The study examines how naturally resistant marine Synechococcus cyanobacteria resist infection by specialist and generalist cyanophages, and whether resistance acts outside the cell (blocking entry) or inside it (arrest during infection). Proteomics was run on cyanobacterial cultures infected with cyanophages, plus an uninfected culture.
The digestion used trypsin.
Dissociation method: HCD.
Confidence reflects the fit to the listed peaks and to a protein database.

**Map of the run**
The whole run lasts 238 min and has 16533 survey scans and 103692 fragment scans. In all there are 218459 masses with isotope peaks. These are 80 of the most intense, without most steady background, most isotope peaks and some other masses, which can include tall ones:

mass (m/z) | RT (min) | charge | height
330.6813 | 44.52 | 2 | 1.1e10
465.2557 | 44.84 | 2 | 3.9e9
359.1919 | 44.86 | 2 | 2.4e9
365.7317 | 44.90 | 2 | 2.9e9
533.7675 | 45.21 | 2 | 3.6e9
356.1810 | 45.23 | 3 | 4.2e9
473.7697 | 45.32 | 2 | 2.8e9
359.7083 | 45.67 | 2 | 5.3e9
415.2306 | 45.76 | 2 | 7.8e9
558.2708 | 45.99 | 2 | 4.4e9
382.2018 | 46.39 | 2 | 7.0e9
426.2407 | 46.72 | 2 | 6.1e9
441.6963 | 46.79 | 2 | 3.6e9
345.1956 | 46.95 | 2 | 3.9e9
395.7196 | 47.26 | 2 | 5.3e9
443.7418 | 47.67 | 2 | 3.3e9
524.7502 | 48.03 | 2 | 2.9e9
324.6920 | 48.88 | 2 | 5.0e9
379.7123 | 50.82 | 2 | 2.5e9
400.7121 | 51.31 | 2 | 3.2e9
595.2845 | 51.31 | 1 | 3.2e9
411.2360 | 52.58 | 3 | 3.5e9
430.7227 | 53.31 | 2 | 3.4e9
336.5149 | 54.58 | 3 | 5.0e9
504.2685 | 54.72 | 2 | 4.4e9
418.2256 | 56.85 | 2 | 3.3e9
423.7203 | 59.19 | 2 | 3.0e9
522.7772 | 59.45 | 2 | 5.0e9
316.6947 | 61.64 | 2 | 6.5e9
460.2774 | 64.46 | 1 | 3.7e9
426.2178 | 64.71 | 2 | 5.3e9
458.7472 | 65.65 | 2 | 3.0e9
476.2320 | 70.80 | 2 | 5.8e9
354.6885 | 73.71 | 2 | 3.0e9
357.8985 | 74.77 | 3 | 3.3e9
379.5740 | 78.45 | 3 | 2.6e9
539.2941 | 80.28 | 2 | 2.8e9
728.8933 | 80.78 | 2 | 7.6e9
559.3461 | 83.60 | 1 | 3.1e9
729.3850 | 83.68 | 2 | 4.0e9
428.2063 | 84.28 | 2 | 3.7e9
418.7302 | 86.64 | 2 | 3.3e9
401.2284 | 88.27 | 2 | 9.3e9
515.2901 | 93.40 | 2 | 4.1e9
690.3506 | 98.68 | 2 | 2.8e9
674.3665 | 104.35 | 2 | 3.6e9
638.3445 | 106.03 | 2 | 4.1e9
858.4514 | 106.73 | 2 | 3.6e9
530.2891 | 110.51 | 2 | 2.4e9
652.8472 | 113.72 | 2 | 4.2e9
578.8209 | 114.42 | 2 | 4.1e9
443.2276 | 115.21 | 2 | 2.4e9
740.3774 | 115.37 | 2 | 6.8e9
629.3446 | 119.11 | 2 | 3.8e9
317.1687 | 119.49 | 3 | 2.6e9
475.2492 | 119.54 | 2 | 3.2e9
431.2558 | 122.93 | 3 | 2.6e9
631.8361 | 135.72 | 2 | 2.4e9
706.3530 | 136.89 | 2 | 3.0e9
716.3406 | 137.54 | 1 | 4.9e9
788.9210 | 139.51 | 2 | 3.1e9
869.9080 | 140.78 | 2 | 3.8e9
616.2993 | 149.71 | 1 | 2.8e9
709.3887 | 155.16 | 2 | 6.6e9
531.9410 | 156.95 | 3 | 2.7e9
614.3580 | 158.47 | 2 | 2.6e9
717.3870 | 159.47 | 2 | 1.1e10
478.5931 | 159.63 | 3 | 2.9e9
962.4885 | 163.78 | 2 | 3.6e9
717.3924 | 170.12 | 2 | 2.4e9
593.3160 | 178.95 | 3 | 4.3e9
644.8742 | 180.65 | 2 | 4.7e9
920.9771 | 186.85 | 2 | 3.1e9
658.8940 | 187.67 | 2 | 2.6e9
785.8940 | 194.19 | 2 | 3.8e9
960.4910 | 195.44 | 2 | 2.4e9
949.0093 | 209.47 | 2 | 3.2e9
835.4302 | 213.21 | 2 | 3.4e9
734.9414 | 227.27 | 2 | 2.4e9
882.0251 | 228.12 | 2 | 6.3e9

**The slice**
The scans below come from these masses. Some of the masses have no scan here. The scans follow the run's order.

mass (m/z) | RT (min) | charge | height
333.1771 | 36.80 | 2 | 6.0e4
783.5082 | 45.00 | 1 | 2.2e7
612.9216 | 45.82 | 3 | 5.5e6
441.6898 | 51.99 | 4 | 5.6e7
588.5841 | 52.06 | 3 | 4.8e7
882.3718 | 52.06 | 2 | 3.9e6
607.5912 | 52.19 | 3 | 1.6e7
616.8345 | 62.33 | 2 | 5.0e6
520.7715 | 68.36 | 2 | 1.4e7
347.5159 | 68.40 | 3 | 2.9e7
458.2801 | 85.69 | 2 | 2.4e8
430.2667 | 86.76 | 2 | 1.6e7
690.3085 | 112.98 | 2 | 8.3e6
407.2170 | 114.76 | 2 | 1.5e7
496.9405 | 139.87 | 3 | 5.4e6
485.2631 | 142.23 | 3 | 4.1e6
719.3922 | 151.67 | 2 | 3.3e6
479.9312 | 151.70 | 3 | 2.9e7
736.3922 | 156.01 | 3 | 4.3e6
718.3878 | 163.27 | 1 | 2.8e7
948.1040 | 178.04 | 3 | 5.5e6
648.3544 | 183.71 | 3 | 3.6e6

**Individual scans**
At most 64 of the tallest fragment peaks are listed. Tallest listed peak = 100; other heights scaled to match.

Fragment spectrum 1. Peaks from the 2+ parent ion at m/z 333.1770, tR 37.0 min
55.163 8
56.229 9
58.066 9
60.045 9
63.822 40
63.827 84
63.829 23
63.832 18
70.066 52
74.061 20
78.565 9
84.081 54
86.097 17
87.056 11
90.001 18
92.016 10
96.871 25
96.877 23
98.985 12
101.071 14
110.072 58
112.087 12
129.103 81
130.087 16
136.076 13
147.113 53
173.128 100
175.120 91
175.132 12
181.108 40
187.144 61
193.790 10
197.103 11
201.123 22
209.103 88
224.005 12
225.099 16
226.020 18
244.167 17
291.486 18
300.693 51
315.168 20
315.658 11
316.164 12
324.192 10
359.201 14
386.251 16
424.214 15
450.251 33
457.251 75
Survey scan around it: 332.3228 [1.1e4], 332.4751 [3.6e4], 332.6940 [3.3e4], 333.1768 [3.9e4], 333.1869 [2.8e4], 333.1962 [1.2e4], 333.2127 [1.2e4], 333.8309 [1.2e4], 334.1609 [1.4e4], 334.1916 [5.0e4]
Explained peaks: -
Proposed sequence: no reliable match

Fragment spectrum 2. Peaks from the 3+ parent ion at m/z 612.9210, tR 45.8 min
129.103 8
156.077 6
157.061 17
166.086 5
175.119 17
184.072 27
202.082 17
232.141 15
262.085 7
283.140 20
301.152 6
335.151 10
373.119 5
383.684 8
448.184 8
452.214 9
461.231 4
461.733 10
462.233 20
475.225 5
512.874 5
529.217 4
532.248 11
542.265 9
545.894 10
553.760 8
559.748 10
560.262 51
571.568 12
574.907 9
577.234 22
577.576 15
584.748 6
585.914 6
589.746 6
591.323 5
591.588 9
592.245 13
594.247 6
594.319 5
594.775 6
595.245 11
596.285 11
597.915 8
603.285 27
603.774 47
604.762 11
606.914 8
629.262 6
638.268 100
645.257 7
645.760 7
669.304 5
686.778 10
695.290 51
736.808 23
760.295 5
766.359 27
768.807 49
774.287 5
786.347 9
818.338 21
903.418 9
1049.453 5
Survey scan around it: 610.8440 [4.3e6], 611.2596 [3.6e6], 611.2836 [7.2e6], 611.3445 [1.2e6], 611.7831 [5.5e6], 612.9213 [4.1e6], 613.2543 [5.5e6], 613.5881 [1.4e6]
Explained peaks:
175.119,y1 +R
232.141,y2 +G
475.225,y5 +GGE
532.248,y6 +G
669.304,y7 +H
766.359,y8 +P
383.684,y8++
903.418,y9 +H
452.214,y9++
589.746,y11++ +C[Carbamidomethyl]D
638.268,y12++ +P
695.290,y13++ +N
768.807,y14++ +M[Oxidation]
512.874,y14+++
818.338,y15++ +V
545.894,y15+++
574.907,y16+++ +S
202.082,b2 +[Carbamidomethyl]-GS
301.152,b3 +V
448.184,b4 +M[Oxidation]
629.262,y12-H2O++
686.778,y13-NH3++
736.808,y14-CH4SO++
760.295,y14-NH3++
786.347,y15-CH4SO++
184.072,b2-H2O
283.140,b3-H2O
591.588,precursor-CH4SO+++
606.914,precursor-H2O+++
262.085,int M[Oxidation]N
373.119,int PC[Carbamidomethyl]D
Proposed sequence: [Carbamidomethyl]-GSVM[Oxidation]NPC[Carbamidomethyl]DHPHGGGEGR (70%); else other (30%)

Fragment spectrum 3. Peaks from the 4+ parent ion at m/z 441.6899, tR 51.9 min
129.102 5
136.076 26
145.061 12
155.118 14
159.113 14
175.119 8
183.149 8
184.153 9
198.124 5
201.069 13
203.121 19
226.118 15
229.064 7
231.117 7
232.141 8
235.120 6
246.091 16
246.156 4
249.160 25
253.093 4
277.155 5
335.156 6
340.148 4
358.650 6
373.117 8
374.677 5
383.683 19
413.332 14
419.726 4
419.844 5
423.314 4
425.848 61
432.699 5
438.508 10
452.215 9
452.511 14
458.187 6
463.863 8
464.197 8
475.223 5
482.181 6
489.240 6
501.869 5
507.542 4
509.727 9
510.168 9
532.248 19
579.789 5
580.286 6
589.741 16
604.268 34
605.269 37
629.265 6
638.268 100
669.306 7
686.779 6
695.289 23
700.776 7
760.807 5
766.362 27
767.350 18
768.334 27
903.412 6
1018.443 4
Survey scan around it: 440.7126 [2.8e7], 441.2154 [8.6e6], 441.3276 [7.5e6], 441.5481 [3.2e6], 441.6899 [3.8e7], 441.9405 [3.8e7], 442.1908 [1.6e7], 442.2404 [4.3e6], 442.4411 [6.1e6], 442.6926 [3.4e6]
Explained peaks:
175.119,y1 +R
232.141,y2 +G
475.223,y5 +GGE
532.248,y6 +G
669.306,y7 +H
335.156,y7++
766.362,y8 +P
383.683,y8++
903.412,y9 +H
452.215,y9++
1018.443,y10 +D
509.727,y10++
589.741,y11++ +C[Carbamidomethyl]
638.268,y12++ +P
425.848,y12+++
695.289,y13++ +N
463.863,y13+++
760.807,y14++ +M
507.542,y14+++
145.061,b2 +GS
374.677,y8-H2O++
629.265,y12-H2O++
686.779,y13-NH3++
226.118,b3-H2O
203.121,int VM-CO
231.117,int VM
235.120,int HP
246.091,int MN
253.093,int DH
373.117,int PC[Carbamidomethyl]D
464.197,y13+++ isotope
Proposed sequence: GSVMNPC[Carbamidomethyl]DHPHGGGEGR (99%)

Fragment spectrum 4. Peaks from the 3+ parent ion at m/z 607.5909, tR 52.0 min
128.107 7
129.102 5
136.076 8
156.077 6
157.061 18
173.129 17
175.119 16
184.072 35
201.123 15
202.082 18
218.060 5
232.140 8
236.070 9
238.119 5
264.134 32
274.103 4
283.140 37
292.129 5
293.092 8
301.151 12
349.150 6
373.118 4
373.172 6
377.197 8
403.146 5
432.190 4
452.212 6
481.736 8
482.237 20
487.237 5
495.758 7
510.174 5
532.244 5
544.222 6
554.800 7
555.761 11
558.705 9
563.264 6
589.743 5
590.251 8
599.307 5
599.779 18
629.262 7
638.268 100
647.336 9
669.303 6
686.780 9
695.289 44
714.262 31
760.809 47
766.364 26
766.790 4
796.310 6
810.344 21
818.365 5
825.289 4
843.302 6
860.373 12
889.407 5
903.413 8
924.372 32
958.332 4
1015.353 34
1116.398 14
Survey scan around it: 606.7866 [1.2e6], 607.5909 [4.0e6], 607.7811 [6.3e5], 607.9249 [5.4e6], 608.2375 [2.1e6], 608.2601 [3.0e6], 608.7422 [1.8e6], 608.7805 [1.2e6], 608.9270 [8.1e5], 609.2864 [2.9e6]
Relative to scan 3, the neutral mass is about 57.02 Da heavier. The peaks in common include that scan's y7, y8, y9, y9++, y11++, y12++, y13++ and y14++. Shifted by that mass: scan 3's b2 to 202.082.
Explained peaks:
175.119,y1 +R
232.140,y2 +G
238.119,y5++ +GGE
532.244,y6 +G
669.303,y7 +H
766.364,y8 +P
903.413,y9 +H
452.212,y9++
589.743,y11++ +C[Carbamidomethyl]D
638.268,y12++ +P
695.289,y13++ +N
760.809,y14++ +M
810.344,y15++ +V
202.082,b2 +[Carbamidomethyl]-GS
301.151,b3 +V
432.190,b4 +M
629.262,y12-H2O++
686.780,y13-NH3++
184.072,b2-H2O
283.140,b3-H2O
373.118,int PC[Carbamidomethyl]D
510.174,int PC[Carbamidomethyl]DH
Proposed sequence: [Carbamidomethyl]-GSVMNPC[Carbamidomethyl]DHPHGGGEGR (70%); else other (30%)

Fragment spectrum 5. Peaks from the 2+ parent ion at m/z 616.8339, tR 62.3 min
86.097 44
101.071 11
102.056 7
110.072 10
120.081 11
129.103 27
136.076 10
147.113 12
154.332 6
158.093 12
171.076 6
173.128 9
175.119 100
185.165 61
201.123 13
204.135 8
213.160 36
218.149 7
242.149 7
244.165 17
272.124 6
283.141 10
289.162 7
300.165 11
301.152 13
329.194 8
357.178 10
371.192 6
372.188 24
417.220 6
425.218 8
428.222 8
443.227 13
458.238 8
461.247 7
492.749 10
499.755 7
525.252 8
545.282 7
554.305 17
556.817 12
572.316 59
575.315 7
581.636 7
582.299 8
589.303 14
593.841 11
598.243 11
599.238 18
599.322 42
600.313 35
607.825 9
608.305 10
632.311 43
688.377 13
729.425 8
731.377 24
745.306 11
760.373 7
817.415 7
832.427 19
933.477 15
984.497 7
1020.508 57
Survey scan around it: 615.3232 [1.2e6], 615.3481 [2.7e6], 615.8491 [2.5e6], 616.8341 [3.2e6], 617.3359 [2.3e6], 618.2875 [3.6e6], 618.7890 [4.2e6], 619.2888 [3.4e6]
Explained peaks:
175.119,y1 +R
289.162,y3 +GG
417.220,y4 +Q
545.282,y5 +Q
632.311,y6 +S
731.377,y7 +V
832.427,y8 +T
933.477,y9 +T
1020.508,y10 +S
213.160,b2 +VL
158.093,y1-NH3
458.238,y9-H2O++
984.497,b10-NH3
185.165,a2
607.825,precursor-H2O++
173.128,int LS-CO
201.123,int LS
443.227,int VSQQ
86.097,immonium L/I
101.071,immonium Q
Proposed sequence: VLSTTVSQQGGR (99%)

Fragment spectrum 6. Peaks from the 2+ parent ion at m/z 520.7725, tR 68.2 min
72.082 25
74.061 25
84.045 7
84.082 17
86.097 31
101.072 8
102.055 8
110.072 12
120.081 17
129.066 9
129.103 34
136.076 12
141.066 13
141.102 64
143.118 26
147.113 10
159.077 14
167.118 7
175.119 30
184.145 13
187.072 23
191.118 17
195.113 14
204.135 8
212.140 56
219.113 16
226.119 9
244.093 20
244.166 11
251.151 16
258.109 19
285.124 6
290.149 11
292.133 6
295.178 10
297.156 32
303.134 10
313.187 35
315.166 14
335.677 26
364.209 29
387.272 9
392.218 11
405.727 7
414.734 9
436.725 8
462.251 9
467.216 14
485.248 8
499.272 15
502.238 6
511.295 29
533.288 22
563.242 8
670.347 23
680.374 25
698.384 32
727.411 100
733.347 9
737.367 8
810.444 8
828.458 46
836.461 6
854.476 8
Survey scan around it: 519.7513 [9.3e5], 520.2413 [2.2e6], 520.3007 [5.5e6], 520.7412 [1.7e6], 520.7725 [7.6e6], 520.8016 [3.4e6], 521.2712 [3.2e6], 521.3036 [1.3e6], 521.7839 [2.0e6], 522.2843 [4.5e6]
Explained peaks:
175.119,y1 +R
462.251,y4 +VMG
533.288,y5 +A
670.347,y6 +H
335.677,y6++
392.218,y7++ +I
485.248,y9++ +GE
129.066,b2 +AG
258.109,b3 +E
290.149,b6++ +IHA
101.072,a2
72.082,immonium V
84.045,immonium E-H2O
86.097,immonium L/I
102.055,immonium E
110.072,immonium H
Proposed sequence: AGEIHAVMGR (99%)

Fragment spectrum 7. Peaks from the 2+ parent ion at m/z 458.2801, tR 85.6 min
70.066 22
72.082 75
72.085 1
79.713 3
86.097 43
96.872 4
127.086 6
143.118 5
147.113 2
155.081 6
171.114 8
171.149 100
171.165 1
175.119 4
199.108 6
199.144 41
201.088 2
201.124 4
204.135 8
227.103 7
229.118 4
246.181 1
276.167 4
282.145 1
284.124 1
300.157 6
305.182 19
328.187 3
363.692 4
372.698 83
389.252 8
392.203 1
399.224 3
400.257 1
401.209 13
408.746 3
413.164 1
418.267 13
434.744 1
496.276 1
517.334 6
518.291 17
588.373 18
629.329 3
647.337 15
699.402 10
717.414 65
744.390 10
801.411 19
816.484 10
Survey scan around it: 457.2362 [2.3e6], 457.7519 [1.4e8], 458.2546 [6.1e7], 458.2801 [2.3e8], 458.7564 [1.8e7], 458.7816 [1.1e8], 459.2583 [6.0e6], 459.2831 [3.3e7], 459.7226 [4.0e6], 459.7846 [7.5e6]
Explained peaks:
147.113,y1 +K
204.135,y2 +G
305.182,y3 +T
418.267,y4 +L
517.334,y5 +V
588.373,y6 +A
717.414,y7 +E
816.484,y8 +V
408.746,y8++
199.144,b2 +VV
328.187,b3 +E
399.224,b4 +A
400.257,y4-H2O
201.124,y4-NH3++
699.402,y7-H2O
171.149,a2
201.088,int EA
229.118,int VE
282.145,int VEA-H2O
300.157,int VEA
72.082,immonium V
86.097,immonium L/I
Proposed sequence: VVEAVLTGK (99%)
Further peaks fit a co-eluting peptide: LGPEEITR/2 at m/z 457.75, with b2 171.114, y1 175.119, y2 276.167, y3 389.252, y4 518.291, y5 647.337, y6 744.390, y7 801.411

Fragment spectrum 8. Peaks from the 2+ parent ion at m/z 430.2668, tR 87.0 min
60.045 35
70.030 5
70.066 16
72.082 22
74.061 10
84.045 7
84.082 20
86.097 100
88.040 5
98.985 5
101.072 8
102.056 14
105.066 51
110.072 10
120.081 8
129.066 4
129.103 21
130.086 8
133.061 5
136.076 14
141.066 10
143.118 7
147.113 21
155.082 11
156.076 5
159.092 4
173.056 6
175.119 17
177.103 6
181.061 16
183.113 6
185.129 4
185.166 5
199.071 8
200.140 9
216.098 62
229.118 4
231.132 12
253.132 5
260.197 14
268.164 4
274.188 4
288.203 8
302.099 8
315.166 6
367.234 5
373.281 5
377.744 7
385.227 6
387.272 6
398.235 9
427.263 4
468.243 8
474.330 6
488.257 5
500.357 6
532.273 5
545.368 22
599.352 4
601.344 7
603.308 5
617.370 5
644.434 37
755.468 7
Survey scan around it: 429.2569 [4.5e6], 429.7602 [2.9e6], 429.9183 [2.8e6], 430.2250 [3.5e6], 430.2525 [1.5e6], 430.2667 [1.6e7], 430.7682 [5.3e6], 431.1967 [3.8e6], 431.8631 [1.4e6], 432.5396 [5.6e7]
Explained peaks:
147.113,y1 +K
260.197,y2 +I
373.281,y3 +L
474.330,y4 +T
545.368,y5 +A
644.434,y6 +V
216.098,b2 +SQ
315.166,b3 +V
129.103,y1-H2O
130.086,y1-NH3
755.468,y7-NH3
377.744,y7-H2O++
199.071,b2-NH3
60.045,a1
72.082,immonium V
74.061,immonium T
84.045,immonium Q-NH3
84.082,immonium K-NH3
86.097,immonium L/I
101.072,immonium Q
Proposed sequence: SQVATLIK (99%)

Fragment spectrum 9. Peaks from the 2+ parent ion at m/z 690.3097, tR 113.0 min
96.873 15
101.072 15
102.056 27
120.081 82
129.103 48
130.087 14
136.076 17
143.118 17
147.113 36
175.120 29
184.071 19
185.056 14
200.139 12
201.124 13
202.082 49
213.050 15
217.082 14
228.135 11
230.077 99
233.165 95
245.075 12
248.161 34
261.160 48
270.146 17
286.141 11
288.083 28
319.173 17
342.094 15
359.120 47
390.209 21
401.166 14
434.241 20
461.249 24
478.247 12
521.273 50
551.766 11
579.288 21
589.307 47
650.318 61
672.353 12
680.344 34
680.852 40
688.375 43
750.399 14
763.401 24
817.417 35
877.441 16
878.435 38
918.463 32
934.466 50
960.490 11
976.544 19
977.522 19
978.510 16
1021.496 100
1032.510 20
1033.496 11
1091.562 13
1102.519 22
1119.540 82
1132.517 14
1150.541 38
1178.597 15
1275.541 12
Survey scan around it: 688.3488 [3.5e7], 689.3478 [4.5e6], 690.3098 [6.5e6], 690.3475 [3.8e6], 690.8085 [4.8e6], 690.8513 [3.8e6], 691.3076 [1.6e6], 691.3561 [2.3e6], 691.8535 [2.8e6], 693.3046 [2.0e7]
Explained peaks:
147.113,y1 +K
248.161,y2 +T
434.241,y3 +W
521.273,y4 +S
650.318,y5 +E
763.401,y6 +L
877.441,y7 +N
934.466,y8 +G
1021.496,y9 +S
1150.541,y10 +E
230.077,b2 +ND
359.120,b3 +E
129.103,y1-H2O
130.087,y1-NH3
213.050,b2-NH3
342.094,b3-NH3
202.082,a2
102.056,immonium E
Proposed sequence: NDESGNLESWTK (99%)

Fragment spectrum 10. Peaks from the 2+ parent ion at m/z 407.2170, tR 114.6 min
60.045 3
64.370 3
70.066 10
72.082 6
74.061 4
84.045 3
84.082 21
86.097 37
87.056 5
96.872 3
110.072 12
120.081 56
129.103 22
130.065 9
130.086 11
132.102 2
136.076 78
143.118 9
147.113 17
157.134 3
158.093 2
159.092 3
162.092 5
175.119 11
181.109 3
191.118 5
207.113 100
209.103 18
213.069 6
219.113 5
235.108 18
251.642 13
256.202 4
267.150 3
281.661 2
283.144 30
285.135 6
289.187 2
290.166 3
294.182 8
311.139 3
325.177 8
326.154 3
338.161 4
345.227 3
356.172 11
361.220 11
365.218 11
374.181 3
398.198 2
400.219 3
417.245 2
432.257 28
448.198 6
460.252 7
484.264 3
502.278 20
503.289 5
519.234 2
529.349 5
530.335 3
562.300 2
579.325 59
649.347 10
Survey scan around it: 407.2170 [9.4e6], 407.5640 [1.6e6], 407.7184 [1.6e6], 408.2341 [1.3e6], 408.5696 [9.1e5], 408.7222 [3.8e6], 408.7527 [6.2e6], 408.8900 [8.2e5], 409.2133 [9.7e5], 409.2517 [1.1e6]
Explained peaks:
175.119,y1 +R
361.220,y3 +SV
432.257,y4 +A
579.325,y5 +F
290.166,y5++
235.108,b2 +SF
158.093,y1-NH3
562.300,y5-NH3
60.045,a1
207.113,a2
72.082,immonium V
120.081,immonium F
Proposed sequence: SFFASVR (95%)

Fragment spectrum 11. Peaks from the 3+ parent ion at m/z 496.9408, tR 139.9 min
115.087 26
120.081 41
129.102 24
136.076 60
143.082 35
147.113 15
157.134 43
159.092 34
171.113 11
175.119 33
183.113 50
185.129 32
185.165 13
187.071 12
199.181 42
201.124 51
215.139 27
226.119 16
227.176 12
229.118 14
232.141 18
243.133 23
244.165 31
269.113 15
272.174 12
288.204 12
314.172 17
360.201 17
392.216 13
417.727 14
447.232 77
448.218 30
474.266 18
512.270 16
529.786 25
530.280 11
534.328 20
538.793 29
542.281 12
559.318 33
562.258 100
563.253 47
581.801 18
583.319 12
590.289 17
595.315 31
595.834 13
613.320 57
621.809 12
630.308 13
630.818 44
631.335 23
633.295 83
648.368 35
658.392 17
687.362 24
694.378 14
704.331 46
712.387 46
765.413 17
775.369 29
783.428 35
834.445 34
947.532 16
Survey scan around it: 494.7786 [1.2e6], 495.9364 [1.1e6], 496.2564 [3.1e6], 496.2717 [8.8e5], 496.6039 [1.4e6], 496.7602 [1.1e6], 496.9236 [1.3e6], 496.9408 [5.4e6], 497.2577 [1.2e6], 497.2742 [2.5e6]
Explained peaks:
147.113,y1 +K
534.328,y4 +TTK[Carbamidomethyl]
648.368,y5 +N
834.445,y6 +W
417.727,y6++
947.532,y7 +L
474.266,y7++
538.793,y8++ +E
229.118,b2 +EV
542.281,b5 +ALE
129.102,y1-H2O
631.335,y5-NH3
529.786,y8-H2O++
530.280,y8-NH3++
201.124,a2
159.092,immonium W
Proposed sequence: EVALELWNTTK[Carbamidomethyl]K (70%); else other (30%)

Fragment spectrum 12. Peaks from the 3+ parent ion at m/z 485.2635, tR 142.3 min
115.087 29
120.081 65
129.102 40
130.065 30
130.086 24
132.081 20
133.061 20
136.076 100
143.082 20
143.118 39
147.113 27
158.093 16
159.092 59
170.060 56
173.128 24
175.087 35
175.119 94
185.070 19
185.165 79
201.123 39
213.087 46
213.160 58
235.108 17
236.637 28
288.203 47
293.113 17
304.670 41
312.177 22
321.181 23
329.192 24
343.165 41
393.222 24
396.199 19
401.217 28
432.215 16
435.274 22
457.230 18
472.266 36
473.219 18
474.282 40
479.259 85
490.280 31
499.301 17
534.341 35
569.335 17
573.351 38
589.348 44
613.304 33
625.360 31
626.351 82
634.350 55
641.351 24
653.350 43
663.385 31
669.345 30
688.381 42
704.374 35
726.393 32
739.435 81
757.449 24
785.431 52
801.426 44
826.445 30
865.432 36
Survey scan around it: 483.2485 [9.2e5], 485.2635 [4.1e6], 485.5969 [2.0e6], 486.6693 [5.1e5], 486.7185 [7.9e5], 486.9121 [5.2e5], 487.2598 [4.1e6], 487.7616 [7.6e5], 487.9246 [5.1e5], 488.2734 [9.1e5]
Explained peaks:
175.119,y1 +R
288.203,y2 +L
490.280,y3 +W[Oxidation]
589.348,y4 +V
704.374,y5 +D
801.426,y6 +P
401.217,y6++
634.350,y10++
457.230,b3 +WNR
653.350,b5 +PV
865.432,b7 +PD
158.093,y1-NH3
472.266,y3-H2O
625.360,a5
479.259,precursor-H2O+++
159.092,immonium W
Proposed sequence: WNRPVPDVW[Oxidation]LR (65%); else other (35%)

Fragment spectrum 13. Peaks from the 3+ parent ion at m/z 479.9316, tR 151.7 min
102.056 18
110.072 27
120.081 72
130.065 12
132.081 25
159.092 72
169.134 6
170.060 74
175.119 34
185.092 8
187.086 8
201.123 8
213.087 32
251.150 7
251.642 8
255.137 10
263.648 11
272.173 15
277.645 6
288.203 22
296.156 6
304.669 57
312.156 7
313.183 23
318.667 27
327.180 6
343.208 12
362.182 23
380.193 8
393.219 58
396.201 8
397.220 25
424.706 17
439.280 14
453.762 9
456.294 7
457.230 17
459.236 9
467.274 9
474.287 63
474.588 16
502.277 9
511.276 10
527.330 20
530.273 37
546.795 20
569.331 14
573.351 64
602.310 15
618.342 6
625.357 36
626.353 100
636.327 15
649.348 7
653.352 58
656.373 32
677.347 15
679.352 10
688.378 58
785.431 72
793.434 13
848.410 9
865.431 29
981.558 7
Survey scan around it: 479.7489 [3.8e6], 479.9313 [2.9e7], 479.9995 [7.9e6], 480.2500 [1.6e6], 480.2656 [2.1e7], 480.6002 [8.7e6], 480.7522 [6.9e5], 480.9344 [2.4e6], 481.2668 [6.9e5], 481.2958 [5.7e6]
Explained peaks:
175.119,y1 +R
288.203,y2 +L
474.287,y3 +W
573.351,y4 +V
688.378,y5 +D
785.431,y6 +P
393.219,y6++
981.558,y8 +PV
569.331,y9++ +R
626.353,y10++ +N
457.230,b3 +WNR
277.645,b4++ +P
653.352,b5 +V
327.180,b5++
865.431,b7 +PD
636.327,b5-NH3
318.667,b5-NH3++
848.410,b7-NH3
424.706,b7-NH3++
625.357,a5
185.092,int PD-CO
213.087,int PD
312.156,int VPD
467.274,int NRPV
159.092,immonium W
Proposed sequence: WNRPVPDVWLR (99%)
Further peaks fit a co-eluting peptide: EIHPAFEADLHEALAPR/4 at m/z 479.75, with y2 272.173, y3 343.208, b3 380.193, y4 456.294, y5 527.330, y6 656.373, y7 793.434

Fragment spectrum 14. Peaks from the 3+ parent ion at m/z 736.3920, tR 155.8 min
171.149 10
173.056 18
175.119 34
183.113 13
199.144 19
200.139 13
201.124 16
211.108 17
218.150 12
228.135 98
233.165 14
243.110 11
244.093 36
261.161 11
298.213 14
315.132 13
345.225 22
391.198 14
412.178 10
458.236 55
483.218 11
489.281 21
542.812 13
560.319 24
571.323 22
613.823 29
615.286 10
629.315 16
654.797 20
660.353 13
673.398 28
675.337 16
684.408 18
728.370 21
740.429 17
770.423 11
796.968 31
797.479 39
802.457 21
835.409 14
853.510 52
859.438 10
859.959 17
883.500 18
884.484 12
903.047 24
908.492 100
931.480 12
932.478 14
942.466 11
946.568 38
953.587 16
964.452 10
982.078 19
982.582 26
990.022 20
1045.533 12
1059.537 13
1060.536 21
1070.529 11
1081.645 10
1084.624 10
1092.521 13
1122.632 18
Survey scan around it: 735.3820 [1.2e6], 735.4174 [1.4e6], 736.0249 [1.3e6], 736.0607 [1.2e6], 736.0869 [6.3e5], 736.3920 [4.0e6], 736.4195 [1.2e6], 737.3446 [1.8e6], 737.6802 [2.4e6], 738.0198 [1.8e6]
Explained peaks:
175.119,y1 +R
458.236,y4 +PGE
571.323,y5 +I
684.408,y6 +I
797.479,y7 +L
953.587,y9 +GV
1081.645,y10 +Q
802.457,y15++
859.959,y16++ +D
908.492,y17++ +P
990.022,y18++ +Y
660.353,y18+++
228.135,b2 +LN
391.198,b3 +Y
211.108,b2-NH3
200.139,a2
Proposed sequence: LNYPDGSIQHQGVLIIPGER with an M+1 precursor (99%)

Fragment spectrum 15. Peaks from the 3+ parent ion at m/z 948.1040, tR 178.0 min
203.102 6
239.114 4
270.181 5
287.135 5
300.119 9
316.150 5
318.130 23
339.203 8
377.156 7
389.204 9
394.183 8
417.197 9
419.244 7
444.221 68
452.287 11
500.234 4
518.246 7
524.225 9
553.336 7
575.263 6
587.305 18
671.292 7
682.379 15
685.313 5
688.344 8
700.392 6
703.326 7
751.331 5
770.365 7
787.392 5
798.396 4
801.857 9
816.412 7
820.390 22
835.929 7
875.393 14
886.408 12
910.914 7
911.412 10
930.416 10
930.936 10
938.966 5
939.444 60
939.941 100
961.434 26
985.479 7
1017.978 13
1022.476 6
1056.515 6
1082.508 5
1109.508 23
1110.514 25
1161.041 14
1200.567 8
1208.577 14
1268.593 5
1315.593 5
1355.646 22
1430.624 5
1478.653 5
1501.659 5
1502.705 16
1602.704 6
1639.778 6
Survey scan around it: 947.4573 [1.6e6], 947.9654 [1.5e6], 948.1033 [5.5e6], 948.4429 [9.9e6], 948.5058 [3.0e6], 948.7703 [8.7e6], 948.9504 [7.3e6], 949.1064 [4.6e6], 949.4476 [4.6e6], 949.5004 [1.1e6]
Explained peaks: -
Proposed sequence: not identified

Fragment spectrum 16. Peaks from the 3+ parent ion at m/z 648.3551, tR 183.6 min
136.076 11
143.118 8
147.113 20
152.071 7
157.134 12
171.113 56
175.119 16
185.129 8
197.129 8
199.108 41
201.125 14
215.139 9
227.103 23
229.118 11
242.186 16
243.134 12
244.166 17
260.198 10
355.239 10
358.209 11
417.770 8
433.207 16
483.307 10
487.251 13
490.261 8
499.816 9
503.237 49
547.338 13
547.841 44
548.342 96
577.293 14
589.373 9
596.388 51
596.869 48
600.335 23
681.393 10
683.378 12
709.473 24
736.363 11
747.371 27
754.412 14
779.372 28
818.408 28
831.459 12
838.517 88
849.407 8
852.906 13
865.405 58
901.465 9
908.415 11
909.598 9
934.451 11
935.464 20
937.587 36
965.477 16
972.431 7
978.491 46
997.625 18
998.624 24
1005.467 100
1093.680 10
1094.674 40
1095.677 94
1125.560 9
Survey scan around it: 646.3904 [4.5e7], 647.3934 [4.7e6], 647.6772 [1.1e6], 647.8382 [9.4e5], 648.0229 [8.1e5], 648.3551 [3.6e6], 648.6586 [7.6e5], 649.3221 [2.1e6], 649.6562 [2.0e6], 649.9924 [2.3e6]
Explained peaks:
175.119,y1 +R
490.261,y4 +SVE
577.293,y5 +S
779.372,y7 +MA
908.415,y8 +E
1005.467,y9 +P
503.237,y9++
483.307,b5
596.388,b6 +L
709.473,b7 +L
355.239,b7++
838.517,b8 +E
937.587,b9 +V
683.378,b13++
Proposed sequence: RAAALLLEVPEMASSVER with an M+1 precursor (99%)

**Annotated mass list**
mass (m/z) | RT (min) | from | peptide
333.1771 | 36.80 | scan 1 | unknown
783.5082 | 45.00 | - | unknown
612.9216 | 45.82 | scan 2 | [Carbamidomethyl]-GSVM[Oxidation]NPC[Carbamidomethyl]DHPHGGGEGR (uncertain)
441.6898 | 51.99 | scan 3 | GSVMNPC[Carbamidomethyl]DHPHGGGEGR
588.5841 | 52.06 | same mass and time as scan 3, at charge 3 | GSVMNPC[Carbamidomethyl]DHPHGGGEGR
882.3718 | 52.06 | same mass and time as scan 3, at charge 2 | GSVMNPC[Carbamidomethyl]DHPHGGGEGR
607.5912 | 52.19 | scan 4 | [Carbamidomethyl]-GSVMNPC[Carbamidomethyl]DHPHGGGEGR (uncertain)
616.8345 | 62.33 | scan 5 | VLSTTVSQQGGR
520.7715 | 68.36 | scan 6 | AGEIHAVMGR
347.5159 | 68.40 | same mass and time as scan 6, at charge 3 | AGEIHAVMGR
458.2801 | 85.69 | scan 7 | VVEAVLTGK
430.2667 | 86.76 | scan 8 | SQVATLIK
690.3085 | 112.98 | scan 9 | NDESGNLESWTK
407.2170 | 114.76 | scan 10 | SFFASVR
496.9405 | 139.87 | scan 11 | EVALELWNTTK[Carbamidomethyl]K (uncertain)
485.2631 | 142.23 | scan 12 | WNRPVPDVW[Oxidation]LR (uncertain)
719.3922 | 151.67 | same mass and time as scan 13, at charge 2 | WNRPVPDVWLR
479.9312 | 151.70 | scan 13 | WNRPVPDVWLR
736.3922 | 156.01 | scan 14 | LNYPDGSIQHQGVLIIPGER with an M+1 precursor
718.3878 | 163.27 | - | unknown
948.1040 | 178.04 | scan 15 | unknown
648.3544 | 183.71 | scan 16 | RAAALLLEVPEMASSVER with an M+1 precursor